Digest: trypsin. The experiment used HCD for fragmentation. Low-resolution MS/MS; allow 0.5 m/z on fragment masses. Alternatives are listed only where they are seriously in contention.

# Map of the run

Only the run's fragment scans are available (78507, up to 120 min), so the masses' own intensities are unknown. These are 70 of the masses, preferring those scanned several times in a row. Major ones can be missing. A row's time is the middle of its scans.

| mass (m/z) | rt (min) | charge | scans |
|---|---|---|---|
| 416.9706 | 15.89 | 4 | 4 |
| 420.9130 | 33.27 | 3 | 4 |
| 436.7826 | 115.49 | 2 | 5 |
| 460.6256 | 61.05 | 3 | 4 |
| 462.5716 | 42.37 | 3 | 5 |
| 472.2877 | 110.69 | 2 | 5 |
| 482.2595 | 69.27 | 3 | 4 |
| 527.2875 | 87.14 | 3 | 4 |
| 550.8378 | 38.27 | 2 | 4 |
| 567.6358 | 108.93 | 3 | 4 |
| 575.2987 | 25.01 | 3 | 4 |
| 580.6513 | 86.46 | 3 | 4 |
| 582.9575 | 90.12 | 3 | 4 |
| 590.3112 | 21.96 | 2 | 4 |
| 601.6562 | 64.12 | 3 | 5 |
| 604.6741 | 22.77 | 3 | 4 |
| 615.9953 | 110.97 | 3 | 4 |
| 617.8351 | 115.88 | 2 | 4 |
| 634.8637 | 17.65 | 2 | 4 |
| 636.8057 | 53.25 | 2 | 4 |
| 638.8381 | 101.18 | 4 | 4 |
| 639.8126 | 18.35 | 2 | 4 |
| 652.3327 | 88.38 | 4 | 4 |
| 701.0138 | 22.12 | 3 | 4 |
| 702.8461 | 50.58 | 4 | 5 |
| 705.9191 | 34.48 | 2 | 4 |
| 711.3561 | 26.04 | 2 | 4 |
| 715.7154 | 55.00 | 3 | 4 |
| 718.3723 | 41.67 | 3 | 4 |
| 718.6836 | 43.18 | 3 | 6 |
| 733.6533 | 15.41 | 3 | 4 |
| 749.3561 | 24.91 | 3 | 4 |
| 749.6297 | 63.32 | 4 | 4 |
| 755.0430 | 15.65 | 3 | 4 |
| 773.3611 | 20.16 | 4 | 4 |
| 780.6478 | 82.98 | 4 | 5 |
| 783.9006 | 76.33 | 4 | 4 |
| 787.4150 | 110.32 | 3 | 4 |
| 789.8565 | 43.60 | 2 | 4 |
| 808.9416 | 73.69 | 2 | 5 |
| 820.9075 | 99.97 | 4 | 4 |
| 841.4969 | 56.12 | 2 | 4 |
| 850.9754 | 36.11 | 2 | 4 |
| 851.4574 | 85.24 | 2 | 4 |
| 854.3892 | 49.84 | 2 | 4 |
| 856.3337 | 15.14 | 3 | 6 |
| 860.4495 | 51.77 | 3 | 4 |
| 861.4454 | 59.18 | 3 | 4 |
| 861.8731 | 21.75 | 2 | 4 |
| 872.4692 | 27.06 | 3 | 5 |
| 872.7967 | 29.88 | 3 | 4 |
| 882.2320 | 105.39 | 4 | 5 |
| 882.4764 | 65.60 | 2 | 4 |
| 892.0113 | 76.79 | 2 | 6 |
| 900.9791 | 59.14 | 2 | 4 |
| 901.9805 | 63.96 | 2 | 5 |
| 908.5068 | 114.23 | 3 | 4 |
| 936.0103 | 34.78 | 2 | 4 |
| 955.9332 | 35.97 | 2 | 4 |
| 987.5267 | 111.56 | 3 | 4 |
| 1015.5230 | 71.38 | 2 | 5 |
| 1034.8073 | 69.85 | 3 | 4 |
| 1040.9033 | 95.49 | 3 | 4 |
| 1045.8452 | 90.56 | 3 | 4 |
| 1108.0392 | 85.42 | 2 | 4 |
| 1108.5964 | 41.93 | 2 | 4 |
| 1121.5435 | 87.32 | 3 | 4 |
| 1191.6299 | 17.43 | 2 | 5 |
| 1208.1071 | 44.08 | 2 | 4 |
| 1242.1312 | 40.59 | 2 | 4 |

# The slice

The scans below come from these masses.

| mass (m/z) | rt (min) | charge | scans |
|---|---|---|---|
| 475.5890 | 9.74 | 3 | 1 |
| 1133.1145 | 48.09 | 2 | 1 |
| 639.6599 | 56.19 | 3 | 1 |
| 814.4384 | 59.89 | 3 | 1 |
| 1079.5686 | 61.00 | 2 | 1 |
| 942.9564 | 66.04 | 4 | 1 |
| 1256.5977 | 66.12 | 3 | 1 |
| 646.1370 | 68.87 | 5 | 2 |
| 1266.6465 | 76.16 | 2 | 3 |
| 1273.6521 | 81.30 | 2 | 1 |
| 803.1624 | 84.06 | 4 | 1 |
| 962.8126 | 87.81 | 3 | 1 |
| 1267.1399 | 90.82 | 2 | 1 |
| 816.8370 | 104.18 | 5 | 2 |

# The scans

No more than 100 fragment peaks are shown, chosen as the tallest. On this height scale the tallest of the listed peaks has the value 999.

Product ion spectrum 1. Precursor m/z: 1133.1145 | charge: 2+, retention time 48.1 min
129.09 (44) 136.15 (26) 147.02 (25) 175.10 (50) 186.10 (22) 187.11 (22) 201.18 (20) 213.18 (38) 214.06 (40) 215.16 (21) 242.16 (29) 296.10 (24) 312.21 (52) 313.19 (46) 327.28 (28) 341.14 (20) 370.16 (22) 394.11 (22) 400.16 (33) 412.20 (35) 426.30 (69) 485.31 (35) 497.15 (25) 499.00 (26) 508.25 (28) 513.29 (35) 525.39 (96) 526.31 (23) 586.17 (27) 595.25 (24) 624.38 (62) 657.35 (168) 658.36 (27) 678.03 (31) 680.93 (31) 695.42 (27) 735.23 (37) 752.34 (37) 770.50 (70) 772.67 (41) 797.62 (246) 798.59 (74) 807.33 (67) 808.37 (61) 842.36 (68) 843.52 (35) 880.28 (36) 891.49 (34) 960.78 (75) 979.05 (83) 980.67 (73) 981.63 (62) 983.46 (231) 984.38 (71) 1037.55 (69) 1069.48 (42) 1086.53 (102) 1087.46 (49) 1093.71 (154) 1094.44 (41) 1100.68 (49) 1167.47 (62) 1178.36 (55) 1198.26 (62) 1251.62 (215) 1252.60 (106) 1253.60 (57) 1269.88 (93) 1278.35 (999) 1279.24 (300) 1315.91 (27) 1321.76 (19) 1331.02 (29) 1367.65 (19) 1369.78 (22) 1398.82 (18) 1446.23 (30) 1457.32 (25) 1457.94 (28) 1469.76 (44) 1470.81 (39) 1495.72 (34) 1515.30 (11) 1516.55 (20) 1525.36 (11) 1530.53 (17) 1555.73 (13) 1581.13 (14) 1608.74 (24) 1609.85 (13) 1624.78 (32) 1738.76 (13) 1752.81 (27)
Assigned peaks:
175.10 → y1+
657.35 → y6+
983.46 → y9+
1167.47 → y11+
1495.72 → y15+
1624.78 → y16+
1752.81 → y17+
201.18 → b2+
400.16 → b4+
513.29 → b5+
770.50 → b7+
1608.74 → b16+
214.06 → y2-H2O+
327.28 → y3-H2O+
624.38 → b6-NH3+
752.34 → b7-H2O+
485.31 → a5+
658.36 → y6+ isotope
984.38 → y9+ isotope
1609.85 → b16+ isotope
Putative IDs:
* TVAQIKEGATVAIPNDPTNLGR	firm, 99%

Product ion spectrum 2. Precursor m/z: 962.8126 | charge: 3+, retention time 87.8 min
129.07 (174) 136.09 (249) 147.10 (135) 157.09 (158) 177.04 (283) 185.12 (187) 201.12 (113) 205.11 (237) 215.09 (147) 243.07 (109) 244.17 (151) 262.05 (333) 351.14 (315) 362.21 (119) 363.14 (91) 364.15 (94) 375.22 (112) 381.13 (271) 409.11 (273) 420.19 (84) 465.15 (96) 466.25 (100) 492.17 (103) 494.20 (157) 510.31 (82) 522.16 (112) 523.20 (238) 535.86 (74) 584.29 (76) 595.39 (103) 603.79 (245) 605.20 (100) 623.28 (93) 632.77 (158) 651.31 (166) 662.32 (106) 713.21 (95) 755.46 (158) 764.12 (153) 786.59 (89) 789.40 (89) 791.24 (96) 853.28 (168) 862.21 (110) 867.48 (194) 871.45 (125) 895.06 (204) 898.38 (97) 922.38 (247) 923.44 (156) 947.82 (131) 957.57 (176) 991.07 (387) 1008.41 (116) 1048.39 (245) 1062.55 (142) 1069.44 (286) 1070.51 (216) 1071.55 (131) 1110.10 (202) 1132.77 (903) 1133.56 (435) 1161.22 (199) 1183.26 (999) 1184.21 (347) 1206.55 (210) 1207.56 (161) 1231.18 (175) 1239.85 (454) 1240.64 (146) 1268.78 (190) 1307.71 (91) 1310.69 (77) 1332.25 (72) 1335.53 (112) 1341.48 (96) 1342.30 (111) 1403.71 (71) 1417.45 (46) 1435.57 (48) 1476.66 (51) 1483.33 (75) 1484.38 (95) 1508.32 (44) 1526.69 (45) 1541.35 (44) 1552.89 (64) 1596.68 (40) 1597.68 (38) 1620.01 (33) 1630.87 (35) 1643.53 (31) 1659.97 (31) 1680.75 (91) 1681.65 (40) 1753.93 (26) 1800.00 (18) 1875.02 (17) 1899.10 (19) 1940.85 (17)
Assigned peaks:
147.10 → y1+
351.14 → y3+
465.15 → y4+
991.07 → y18++
1048.39 → y19++
1132.77 → y21++
755.46 → y21+++
1239.85 → y23++
1341.48 → y25++
895.06 → y25+++
205.11 → b2+
262.05 → b3+
409.11 → b4+
623.28 → b6+
791.24 → b8+
1435.57 → b14+
1062.55 → b20++
1268.78 → b24++
129.07 → y1-H2O+
244.17 → b3-H2O+
605.20 → b6-H2O+
1110.10 → b21-H2O++
177.04 → a2+
381.13 → a4+
494.20 → a5+
522.16 → y5+ or b5+
789.40 → y22+++ or b22+++
1183.26 → y22++ or b22++
Putative IDs:
* GFGFITPADGSK[Carbamyl]DVFVHFSAIQGNGFK	fair, 75%

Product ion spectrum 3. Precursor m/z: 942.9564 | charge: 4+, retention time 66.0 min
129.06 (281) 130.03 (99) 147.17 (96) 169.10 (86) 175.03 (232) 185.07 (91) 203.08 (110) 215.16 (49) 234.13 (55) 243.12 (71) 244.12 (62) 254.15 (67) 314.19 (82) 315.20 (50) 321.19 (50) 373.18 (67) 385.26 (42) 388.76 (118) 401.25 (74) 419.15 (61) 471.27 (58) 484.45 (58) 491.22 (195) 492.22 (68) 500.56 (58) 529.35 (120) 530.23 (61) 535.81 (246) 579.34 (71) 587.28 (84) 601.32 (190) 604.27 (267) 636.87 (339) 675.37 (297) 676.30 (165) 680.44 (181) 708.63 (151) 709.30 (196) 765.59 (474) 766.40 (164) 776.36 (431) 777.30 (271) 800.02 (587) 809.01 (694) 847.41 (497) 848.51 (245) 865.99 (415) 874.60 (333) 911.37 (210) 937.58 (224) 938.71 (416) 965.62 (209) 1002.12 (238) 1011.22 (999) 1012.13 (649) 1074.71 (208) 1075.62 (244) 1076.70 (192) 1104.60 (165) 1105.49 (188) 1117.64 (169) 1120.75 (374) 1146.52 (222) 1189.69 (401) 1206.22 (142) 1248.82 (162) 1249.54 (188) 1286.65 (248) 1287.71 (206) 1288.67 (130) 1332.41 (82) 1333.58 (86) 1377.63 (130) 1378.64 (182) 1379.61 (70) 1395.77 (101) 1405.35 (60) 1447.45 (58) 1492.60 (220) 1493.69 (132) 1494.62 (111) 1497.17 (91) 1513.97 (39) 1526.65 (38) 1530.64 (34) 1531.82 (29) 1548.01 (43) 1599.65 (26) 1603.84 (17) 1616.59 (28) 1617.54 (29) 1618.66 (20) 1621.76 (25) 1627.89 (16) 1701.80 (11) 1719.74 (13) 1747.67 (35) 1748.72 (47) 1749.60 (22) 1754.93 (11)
Assigned peaks:
491.22 → y4+
604.27 → y5+
675.37 → y6+
776.36 → y7+
388.76 → y7++
847.41 → y8+
1104.60 → y11+
1377.63 → y14+
1492.60 → y15+
1011.22 → y20++
1248.82 → y25++
1146.52 → y33+++
1189.69 → y34+++
203.08 → b2+
419.15 → b4+
471.27 → b8++
535.81 → b9++
601.32 → b10++
636.87 → b11++
680.44 → b12++
709.30 → b13++
765.59 → b14++
1616.59 → b15+
809.01 → b15++
1747.67 → b16+
874.60 → b16++
1332.41 → b25++
1497.17 → b29++
587.28 → y5-NH3+
1002.12 → y20-H2O++
1405.35 → y28-H2O++
185.07 → b2-H2O+
314.19 → b3-H2O+
401.25 → b4-H2O+
1599.65 → b15-NH3+
1395.77 → b27-H2O++
175.03 → y1+ or a2+
1074.71 → b20++ or y31+++
492.22 → y4+ isotope
676.30 → y6+ isotope
777.30 → y7+ isotope
848.51 → y8+ isotope
1493.69 → y15+ isotope
1617.54 → b15+ isotope
Putative IDs:
* TTESQTHREMASGLSMPVGFKN[Deamidated]GTDGSLATAINAMR as its M+1 isotope	good, 85%
* TTESQTHREMASGLSMPVGFKNGTDGSLATAINAMR as its M+2 isotope	speculative, 5%
The 1 Da shift has two readings: isotope or deamidation.

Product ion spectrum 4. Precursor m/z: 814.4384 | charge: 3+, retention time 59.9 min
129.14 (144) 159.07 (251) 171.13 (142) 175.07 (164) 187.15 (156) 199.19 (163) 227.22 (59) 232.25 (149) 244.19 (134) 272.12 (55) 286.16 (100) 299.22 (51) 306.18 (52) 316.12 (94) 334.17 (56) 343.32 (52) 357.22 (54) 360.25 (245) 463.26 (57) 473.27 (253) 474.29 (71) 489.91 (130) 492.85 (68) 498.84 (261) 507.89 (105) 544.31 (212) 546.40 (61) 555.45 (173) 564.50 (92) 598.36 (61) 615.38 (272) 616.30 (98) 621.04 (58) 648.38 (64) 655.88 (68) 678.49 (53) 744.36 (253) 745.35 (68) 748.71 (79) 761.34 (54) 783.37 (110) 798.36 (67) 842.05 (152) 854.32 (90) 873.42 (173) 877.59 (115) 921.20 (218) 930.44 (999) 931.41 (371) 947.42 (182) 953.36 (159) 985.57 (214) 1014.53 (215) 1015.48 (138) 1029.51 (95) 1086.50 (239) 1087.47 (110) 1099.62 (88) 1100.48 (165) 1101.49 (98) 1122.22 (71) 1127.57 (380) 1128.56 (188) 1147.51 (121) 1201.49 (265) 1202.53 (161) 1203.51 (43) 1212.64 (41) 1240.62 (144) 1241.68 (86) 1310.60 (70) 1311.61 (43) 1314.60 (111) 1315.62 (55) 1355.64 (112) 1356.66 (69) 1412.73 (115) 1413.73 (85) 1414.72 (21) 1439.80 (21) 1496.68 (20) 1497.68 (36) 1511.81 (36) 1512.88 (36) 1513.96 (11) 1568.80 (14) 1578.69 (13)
Assigned peaks:
175.07 → y1+
232.25 → y2+
360.25 → y3+
473.27 → y4+
544.31 → y5+
615.38 → y6+
744.36 → y7+
873.42 → y8+
930.44 → y9+
1029.51 → y10+
1086.50 → y11+
1201.49 → y12+
1314.60 → y13+
1122.22 → y21++
748.71 → y21+++
199.19 → b2+
1014.53 → b9+
507.89 → b9++
1127.57 → b10+
564.50 → b10++
1240.62 → b11+
621.04 → b11++
1355.64 → b12+
678.49 → b12++
1412.73 → b13+
1511.81 → b14+
1568.80 → b15+
598.36 → y6-NH3+
171.13 → a2+
1099.62 → a10+
474.29 → y4+ isotope
616.30 → y6+ isotope
745.35 → y7+ isotope
931.41 → y9+ isotope
1015.48 → b9+ isotope
1087.47 → y11+ isotope
1128.56 → b10+ isotope
1202.53 → y12+ isotope
1241.68 → b11+ isotope
1315.62 → y13+ isotope
1356.66 → b12+ isotope
1413.73 → b13+ isotope
1512.88 → b14+ isotope
Putative IDs:
* VVINK[Acetyl]DTTTIIDGVGEEAAIQGR	speculative, 25%

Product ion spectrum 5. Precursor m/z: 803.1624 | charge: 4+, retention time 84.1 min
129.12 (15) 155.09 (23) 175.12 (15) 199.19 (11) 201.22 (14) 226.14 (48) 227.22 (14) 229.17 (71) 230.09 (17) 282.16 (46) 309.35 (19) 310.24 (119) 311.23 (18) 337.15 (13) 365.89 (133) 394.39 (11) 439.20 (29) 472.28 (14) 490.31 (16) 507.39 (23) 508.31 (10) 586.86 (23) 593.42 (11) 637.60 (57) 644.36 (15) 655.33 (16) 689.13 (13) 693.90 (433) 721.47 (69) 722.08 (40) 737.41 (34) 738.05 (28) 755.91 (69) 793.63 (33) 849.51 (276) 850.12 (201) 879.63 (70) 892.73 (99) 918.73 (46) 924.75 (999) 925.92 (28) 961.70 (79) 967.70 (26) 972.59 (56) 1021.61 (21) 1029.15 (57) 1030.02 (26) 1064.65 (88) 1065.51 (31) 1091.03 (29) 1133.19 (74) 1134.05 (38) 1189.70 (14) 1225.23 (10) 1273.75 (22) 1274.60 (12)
Assigned peaks:
365.89 → y6++
737.41 → y14++
879.63 → y16++
586.86 → y16+++
972.59 → y18++
1029.15 → y19++
1133.19 → y21++
755.91 → y21+++
793.63 → y22+++
1273.75 → y24++
849.51 → y24+++
924.75 → y27+++
967.70 → y28+++
310.24 → b3+
439.20 → b4+
282.16 → a3+
1064.65 → y20++ or b11-H2O+
Putative IDs:
* [Gln->pyro-Glu]-QVVEPGAPALHAIADHFGANMIAADGTLQRR	firm, 99%

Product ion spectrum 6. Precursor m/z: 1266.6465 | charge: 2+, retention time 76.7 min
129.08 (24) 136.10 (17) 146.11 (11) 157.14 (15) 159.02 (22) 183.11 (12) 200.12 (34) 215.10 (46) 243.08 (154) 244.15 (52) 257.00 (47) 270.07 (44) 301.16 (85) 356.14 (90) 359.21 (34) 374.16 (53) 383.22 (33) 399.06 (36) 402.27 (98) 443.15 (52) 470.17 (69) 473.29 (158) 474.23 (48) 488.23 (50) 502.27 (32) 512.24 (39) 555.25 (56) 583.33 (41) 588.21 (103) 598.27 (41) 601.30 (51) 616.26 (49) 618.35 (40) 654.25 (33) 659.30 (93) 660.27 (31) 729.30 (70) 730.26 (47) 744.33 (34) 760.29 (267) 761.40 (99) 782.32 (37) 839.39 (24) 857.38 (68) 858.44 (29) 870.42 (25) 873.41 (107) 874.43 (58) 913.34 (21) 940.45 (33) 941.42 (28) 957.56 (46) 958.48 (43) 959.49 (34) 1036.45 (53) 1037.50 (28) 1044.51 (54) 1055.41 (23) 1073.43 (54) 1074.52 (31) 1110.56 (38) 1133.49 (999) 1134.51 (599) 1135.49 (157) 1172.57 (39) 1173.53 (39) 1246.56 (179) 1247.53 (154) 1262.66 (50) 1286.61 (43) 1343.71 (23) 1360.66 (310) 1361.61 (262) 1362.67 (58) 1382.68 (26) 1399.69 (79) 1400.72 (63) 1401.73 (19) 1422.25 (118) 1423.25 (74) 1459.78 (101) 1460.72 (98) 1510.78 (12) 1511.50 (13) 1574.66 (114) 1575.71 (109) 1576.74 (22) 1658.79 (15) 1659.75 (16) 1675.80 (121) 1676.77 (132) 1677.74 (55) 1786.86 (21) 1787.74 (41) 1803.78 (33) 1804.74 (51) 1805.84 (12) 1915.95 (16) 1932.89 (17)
Assigned peaks:
244.15 → y2+
301.16 → y3+
402.27 → y4+
473.29 → y5+
588.21 → y6+
659.30 → y7+
760.29 → y8+
873.41 → y9+
1036.45 → y10+
1133.49 → y11+
1246.56 → y12+
1360.66 → y13+
1459.78 → y14+
1574.66 → y15+
1675.80 → y16+
1803.78 → y17+
243.08 → b2+
356.14 → b3+
443.15 → b4+
601.30 → b6+
729.30 → b7+
857.38 → b8+
958.48 → b9+
1073.43 → b10+
1172.57 → b11+
1286.61 → b12+
1399.69 → b13+
1659.75 → b15+
129.08 → y1-H2O+
1343.71 → y13-NH3+
1658.79 → y16-NH3+
1786.86 → y17-NH3+
512.24 → b5-H2O+
583.33 → b6-H2O+
839.39 → b8-H2O+
940.45 → b9-H2O+
1055.41 → b10-H2O+
1382.68 → b13-NH3+
215.10 → a2+
502.27 → a5+
136.10 → imm. Y
474.23 → y5+ isotope
660.27 → y7+ isotope
761.40 → y8+ isotope
858.44 → b8+ isotope
874.43 → y9+ isotope
1037.50 → y10+ isotope
1074.52 → b10+ isotope
1134.51 → y11+ isotope
1247.53 → y12+ isotope
1361.61 → y13+ isotope
1400.72 → b13+ isotope
1460.72 → y14+ isotope
1575.71 → y15+ isotope
1676.77 → y16+ isotope
Putative IDs:
* IELSSAQQTDVNLPYITADATGPK	firm, 99%

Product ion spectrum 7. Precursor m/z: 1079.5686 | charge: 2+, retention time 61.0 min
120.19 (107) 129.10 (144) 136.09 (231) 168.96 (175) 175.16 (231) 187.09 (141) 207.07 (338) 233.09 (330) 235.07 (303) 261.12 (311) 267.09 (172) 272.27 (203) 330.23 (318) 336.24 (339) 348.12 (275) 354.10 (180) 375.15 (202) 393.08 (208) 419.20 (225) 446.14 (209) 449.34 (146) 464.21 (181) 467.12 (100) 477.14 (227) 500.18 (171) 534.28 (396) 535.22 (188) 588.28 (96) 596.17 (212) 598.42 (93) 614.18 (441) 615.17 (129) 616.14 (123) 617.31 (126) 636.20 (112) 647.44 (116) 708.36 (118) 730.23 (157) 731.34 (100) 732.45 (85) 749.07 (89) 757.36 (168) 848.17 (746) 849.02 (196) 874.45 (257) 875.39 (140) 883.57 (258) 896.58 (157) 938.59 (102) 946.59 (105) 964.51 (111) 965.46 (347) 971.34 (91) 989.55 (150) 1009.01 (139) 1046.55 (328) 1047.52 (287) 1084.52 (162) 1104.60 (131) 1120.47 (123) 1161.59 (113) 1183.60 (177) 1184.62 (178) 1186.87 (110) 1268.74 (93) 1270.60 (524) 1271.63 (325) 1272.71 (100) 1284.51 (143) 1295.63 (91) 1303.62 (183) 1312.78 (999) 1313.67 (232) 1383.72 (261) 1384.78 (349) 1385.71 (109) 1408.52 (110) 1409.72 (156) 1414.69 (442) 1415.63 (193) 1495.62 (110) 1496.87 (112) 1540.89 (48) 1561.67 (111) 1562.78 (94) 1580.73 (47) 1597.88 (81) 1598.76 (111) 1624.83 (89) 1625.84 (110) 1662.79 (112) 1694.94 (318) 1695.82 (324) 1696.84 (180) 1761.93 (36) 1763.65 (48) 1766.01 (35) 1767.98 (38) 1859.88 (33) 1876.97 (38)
Assigned peaks:
175.16 → y1+
534.28 → y4+
647.44 → y5+
874.45 → y7+
989.55 → y8+
1046.55 → y9+
1183.60 → y10+
1270.60 → y11+
1383.72 → y12+
1496.87 → y13+
749.07 → y13++
1597.88 → y14+
1694.94 → y15+
848.17 → y15++
1766.01 → y16+
883.57 → y16++
965.46 → y17++
393.08 → b4+
464.21 → b5+
1284.51 → b13+
1624.83 → b16+
419.20 → y3-H2O+
1580.73 → y14-NH3+
375.15 → b4-H2O+
446.14 → b5-H2O+
757.36 → b8-H2O+
1084.52 → a11+
136.09 → imm. Y
535.22 → y4+ isotope
875.39 → y7+ isotope
1271.63 → y11+ isotope
1625.84 → b16+ isotope
1695.82 → y15+ isotope
Putative IDs:
* AASYAPTLISHGDQVLPYVR	firm, 99%

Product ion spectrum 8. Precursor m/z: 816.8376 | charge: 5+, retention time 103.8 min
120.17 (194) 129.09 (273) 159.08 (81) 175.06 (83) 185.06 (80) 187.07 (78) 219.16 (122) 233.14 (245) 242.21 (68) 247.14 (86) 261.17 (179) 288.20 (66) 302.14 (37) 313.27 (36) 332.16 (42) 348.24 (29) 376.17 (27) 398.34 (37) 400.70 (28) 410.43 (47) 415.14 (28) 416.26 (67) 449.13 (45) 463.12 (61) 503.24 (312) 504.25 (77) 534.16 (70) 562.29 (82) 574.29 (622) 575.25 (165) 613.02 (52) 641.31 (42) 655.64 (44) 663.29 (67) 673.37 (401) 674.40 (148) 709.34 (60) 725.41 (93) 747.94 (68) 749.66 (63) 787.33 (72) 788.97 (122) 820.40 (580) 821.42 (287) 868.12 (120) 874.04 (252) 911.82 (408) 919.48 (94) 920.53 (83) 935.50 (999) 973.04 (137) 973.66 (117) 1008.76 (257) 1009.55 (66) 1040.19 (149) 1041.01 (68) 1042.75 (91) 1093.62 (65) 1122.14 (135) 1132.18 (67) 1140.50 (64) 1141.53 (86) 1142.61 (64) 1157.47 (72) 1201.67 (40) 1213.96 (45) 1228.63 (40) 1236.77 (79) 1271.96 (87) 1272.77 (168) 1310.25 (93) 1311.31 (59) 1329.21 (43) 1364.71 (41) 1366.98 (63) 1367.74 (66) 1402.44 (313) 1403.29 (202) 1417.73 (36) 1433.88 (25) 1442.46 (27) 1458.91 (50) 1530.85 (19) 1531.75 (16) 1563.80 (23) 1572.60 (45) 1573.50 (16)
Assigned peaks:
175.06 → y1+
288.20 → y2+
416.26 → y3+
503.24 → y4+
574.29 → y5+
673.37 → y6+
820.40 → y7+
919.48 → y8+
1093.62 → y10+
261.17 → b2+
348.24 → b3+
463.12 → b4+
562.29 → b5+
725.41 → b6+
1141.53 → b10+
1310.25 → b23++
874.04 → b23+++
911.82 → b24+++
1402.44 → b25++
935.50 → b25+++
1458.91 → b26++
973.04 → b26+++
233.14 → a2+
1042.75 → y19-H2O++ or y29-H2O+++
504.25 → y4+ isotope
575.25 → y5+ isotope
674.40 → y6+ isotope
821.42 → y7+ isotope
Putative IDs:
* FLSDVYPDGFKGHTLTLSERNQLLAIASSVFVASQLR	firm, 99%

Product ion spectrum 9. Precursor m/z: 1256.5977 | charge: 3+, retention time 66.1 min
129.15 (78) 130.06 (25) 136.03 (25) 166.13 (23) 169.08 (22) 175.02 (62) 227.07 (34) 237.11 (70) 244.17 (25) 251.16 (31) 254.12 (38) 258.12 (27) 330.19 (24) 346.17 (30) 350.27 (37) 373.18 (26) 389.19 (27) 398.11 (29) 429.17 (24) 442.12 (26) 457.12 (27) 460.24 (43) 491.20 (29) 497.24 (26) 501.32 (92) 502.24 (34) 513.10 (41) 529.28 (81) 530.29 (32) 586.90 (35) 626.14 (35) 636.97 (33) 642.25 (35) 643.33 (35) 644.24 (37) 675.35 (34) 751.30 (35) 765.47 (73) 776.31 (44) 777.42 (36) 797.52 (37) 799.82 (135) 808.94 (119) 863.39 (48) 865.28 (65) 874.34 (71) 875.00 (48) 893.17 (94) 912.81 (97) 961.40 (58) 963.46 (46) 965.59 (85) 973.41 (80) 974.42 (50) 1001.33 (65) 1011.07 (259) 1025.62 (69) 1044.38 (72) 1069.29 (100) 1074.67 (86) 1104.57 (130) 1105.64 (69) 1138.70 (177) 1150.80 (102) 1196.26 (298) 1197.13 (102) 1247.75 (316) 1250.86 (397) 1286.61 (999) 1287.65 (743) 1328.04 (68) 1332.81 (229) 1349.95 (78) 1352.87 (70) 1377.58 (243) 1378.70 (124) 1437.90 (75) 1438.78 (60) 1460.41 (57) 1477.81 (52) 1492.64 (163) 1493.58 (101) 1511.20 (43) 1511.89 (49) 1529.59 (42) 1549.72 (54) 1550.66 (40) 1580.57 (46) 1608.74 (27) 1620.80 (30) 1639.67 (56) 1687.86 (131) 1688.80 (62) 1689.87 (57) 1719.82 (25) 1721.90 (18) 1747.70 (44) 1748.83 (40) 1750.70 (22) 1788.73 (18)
Assigned peaks:
491.20 → y4+
675.35 → y6+
776.31 → y7+
1104.57 → y11+
1377.58 → y14+
1492.64 → y15+
1620.80 → y16+
912.81 → y18++
1011.07 → y20++
1529.59 → b14+
765.47 → b14++
808.94 → b15++
1747.70 → b16+
874.34 → b16++
1138.70 → b21++
1332.81 → b25++
529.28 → b5-H2O+
799.82 → b15-H2O++
1074.67 → b20++ or y31+++
1196.26 → b22++ or y24-H2O++
1250.86 → precursor-H2O+++
530.29 → b5-H2O+ isotope
1105.64 → y11+ isotope
1378.70 → y14+ isotope
1493.58 → y15+ isotope
1748.83 → b16+ isotope
Putative IDs:
* TTESQTHREMASGLSMPVGFKN[Deamidated]GTDGSLATAINAMR	good, 85%

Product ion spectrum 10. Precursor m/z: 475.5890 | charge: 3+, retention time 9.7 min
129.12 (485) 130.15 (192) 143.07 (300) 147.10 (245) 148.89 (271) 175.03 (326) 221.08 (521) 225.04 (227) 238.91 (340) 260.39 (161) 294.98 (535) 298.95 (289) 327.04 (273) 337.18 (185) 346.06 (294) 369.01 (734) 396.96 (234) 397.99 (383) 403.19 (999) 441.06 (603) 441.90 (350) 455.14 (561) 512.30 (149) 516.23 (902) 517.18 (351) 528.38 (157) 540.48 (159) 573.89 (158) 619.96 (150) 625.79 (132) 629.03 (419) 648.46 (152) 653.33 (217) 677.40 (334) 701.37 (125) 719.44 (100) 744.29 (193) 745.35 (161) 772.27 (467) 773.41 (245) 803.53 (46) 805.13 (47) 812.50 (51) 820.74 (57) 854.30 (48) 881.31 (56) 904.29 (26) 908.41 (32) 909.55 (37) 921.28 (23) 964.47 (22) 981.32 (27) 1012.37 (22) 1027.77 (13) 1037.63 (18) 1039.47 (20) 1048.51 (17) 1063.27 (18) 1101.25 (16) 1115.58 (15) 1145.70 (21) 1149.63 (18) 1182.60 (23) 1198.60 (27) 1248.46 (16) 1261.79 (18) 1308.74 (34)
Assigned peaks:
175.03 → y1+
346.06 → y3+
403.19 → y4+
516.23 → y5+
653.33 → y6+
327.04 → y6++
441.06 → y8++
629.03 → y11++
677.40 → y12++
772.27 → b7+
909.55 → b8+
455.14 → b8++
540.48 → b10++
625.79 → b12++
1182.60 → y10-NH3+
517.18 → y5+ isotope
773.41 → b7+ isotope
Putative IDs:
* APGRYNLHLGGNR	firm, 99%

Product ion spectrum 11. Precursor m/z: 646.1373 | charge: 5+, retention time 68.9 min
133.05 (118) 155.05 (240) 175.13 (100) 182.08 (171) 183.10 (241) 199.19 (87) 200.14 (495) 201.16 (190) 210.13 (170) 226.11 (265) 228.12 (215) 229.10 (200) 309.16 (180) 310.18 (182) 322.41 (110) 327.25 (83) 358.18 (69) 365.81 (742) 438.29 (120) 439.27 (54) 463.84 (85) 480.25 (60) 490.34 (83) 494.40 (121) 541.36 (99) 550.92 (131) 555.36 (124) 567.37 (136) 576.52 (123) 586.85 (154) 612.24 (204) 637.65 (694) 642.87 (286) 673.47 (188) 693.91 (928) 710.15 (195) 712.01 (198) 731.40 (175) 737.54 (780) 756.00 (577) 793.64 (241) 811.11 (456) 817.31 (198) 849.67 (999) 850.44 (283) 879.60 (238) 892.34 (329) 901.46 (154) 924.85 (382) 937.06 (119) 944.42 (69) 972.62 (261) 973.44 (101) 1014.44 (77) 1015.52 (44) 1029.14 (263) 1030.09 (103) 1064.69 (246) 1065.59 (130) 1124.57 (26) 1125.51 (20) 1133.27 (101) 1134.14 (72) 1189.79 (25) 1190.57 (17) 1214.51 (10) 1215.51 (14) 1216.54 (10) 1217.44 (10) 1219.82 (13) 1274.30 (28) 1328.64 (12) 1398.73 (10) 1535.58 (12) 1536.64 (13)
Relative to scan 5, this peptide measures about 17.03 Da heavier. The peaks in common include that scan's y16++, y16+++, y18++, y19++, y21++, y21+++, y22+++ and y27+++. Shifted by that mass: that scan's b3+ to 327.25.
Assigned peaks:
175.13 → y1+
673.47 → y5+
365.81 → y6++
494.40 → y9++
737.54 → y14++
811.11 → y15++
879.60 → y16++
586.85 → y16+++
937.06 → y17++
972.62 → y18++
1029.14 → y19++
1064.69 → y20++
1133.27 → y21++
756.00 → y21+++
1189.79 → y22++
793.64 → y22+++
817.31 → y23+++
892.34 → y26+++
924.85 → y27+++
228.12 → b2+
327.25 → b3+
555.36 → y4-NH3+
210.13 → b2-H2O+
309.16 → b3-H2O+
310.18 → b3-NH3+
438.29 → b4-H2O+
944.42 → b10-H2O+
200.14 → a2+
710.15 → y20+++ or b21+++
849.67 → y24+++ or b9+
Putative IDs:
* QVVEPGAPALHAIADHFGANMIAADGTLQRR	firm, 99%

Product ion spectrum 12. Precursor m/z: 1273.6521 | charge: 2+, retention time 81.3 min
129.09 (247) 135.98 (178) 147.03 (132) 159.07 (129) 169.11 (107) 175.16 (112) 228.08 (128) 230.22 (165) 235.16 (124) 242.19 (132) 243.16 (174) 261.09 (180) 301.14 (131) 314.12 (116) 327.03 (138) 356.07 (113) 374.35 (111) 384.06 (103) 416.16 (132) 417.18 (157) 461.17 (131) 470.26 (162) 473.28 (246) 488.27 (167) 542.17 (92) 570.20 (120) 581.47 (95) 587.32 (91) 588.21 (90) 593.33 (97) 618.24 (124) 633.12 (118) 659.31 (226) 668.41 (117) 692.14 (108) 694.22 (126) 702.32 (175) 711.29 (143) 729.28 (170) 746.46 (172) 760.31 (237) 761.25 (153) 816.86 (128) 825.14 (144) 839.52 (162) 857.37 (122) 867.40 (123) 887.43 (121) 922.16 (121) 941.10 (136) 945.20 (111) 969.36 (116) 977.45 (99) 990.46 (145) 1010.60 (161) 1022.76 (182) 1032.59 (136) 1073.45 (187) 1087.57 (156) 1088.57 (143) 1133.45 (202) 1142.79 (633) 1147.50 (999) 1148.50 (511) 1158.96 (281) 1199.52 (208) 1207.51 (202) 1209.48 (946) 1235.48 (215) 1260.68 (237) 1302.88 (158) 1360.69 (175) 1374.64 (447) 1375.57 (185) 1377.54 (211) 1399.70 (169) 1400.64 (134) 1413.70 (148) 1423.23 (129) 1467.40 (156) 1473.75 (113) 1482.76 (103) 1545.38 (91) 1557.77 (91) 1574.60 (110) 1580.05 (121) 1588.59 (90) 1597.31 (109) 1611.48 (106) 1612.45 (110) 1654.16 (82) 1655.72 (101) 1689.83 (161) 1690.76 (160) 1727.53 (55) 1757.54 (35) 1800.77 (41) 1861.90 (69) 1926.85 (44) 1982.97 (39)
Assigned peaks: -
Putative IDs: unidentified

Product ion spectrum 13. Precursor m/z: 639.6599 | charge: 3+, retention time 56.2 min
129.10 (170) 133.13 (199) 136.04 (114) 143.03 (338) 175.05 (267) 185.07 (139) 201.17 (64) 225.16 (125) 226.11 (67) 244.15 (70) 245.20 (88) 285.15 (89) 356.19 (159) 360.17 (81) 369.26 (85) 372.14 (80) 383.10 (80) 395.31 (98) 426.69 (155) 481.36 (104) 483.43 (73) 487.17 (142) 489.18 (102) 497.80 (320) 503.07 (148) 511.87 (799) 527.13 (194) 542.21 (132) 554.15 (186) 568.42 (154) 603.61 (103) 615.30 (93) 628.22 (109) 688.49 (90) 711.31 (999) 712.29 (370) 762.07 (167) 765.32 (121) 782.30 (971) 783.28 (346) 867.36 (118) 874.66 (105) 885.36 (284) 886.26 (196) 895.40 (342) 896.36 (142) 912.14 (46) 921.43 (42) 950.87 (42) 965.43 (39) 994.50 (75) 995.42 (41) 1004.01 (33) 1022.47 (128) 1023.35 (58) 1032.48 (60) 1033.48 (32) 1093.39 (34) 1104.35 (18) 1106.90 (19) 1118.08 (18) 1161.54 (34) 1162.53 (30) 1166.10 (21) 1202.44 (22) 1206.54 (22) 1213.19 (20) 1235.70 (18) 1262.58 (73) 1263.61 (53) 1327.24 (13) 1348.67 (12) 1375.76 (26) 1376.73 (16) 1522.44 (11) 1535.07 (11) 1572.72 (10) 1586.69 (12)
Assigned peaks:
175.05 → y1+
711.31 → y5+
356.19 → y5++
782.30 → y6+
895.40 → y7+
1032.48 → y8+
1161.54 → y9+
1262.58 → y10+
1375.76 → y11+
688.49 → y11++
762.07 → y12++
554.15 → y13+++
542.21 → b5+
885.36 → b8+
1022.47 → b9+
511.87 → b9++
568.42 → b10++
1206.54 → b11+
603.61 → b11++
765.32 → y6-NH3+
921.43 → y15-H2O++
867.36 → b8-H2O+
143.03 → a2+
994.50 → a9+
136.04 → imm. Y
712.29 → y5+ isotope
783.28 → y6+ isotope
886.26 → b8+ isotope
896.36 → y7+ isotope
1023.35 → b9+ isotope
1033.48 → y8+ isotope
1162.53 → y9+ isotope
1263.61 → y10+ isotope
1376.73 → y11+ isotope
Putative IDs:
* GISHFITEHIAPFYER	firm, 99%

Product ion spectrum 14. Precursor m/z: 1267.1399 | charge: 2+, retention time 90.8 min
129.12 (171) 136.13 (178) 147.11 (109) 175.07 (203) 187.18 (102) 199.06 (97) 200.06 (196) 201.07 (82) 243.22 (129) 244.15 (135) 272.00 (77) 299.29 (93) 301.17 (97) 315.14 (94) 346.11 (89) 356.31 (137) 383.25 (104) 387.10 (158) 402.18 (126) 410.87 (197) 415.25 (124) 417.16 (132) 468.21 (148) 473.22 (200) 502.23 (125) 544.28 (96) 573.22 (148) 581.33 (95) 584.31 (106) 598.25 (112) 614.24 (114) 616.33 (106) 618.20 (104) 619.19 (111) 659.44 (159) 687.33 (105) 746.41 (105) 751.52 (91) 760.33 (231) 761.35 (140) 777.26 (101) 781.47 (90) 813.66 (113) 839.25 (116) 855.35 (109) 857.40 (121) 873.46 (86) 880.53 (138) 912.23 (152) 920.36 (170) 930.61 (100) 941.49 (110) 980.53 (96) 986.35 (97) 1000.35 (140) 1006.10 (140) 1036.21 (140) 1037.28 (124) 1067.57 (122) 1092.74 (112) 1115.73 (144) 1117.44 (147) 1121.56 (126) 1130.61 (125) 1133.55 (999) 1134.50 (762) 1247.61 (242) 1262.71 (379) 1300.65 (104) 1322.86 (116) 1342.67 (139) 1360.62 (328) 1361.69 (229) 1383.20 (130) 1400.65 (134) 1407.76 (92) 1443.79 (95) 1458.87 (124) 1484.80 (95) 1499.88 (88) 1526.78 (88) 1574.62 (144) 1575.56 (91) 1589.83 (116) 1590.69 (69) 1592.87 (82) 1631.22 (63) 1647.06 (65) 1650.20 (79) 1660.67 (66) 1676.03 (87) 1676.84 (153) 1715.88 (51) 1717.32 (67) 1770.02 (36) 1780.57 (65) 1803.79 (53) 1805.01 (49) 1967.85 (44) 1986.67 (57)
Compared with scan 6, the neutral mass is about 0.99 Da heavier. Shared peaks include that scan's y2+, y3+, y4+, y5+, y7+, y8+, y9+ and y11+.
Assigned peaks:
147.11 → y1+
244.15 → y2+
301.17 → y3+
402.18 → y4+
473.22 → y5+
659.44 → y7+
760.33 → y8+
873.46 → y9+
1133.55 → y11+
1361.69 → y13+
1676.84 → y16+
243.22 → b2+
356.31 → b3+
857.40 → b8+
1400.65 → b13+
1660.67 → b15+
129.12 → y1-H2O+
941.49 → b9-NH3+
415.25 → a4+
502.23 → a5+
573.22 → a6+
136.13 → imm. Y
761.35 → y8+ isotope
1134.50 → y11+ isotope
Putative IDs:
* IELSSAQQTDVN[Deamidated]LPYITADATGPK	tentative, 60%

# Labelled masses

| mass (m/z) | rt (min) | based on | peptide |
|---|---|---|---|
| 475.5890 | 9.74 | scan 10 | APGRYNLHLGGNR |
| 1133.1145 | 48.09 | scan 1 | TVAQIKEGATVAIPNDPTNLGR |
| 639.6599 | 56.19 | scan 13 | GISHFITEHIAPFYER |
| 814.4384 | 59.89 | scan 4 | VVINK[Acetyl]DTTTIIDGVGEEAAIQGR (only a guess) |
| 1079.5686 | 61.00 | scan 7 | AASYAPTLISHGDQVLPYVR |
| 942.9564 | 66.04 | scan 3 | TTESQTHREMASGLSMPVGFKN[Deamidated]GTDGSLATAINAMR as its M+1 isotope |
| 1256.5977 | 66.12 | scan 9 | TTESQTHREMASGLSMPVGFKN[Deamidated]GTDGSLATAINAMR |
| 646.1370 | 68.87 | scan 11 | QVVEPGAPALHAIADHFGANMIAADGTLQRR |
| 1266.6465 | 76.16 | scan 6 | IELSSAQQTDVNLPYITADATGPK |
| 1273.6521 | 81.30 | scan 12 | not assigned |
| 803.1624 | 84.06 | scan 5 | [Gln->pyro-Glu]-QVVEPGAPALHAIADHFGANMIAADGTLQRR |
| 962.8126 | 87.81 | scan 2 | GFGFITPADGSK[Carbamyl]DVFVHFSAIQGNGFK (uncertain) |
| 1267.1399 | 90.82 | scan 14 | IELSSAQQTDVN[Deamidated]LPYITADATGPK (uncertain) |
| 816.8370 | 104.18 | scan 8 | FLSDVYPDGFKGHTLTLSERNQLLAIASSVFVASQLR |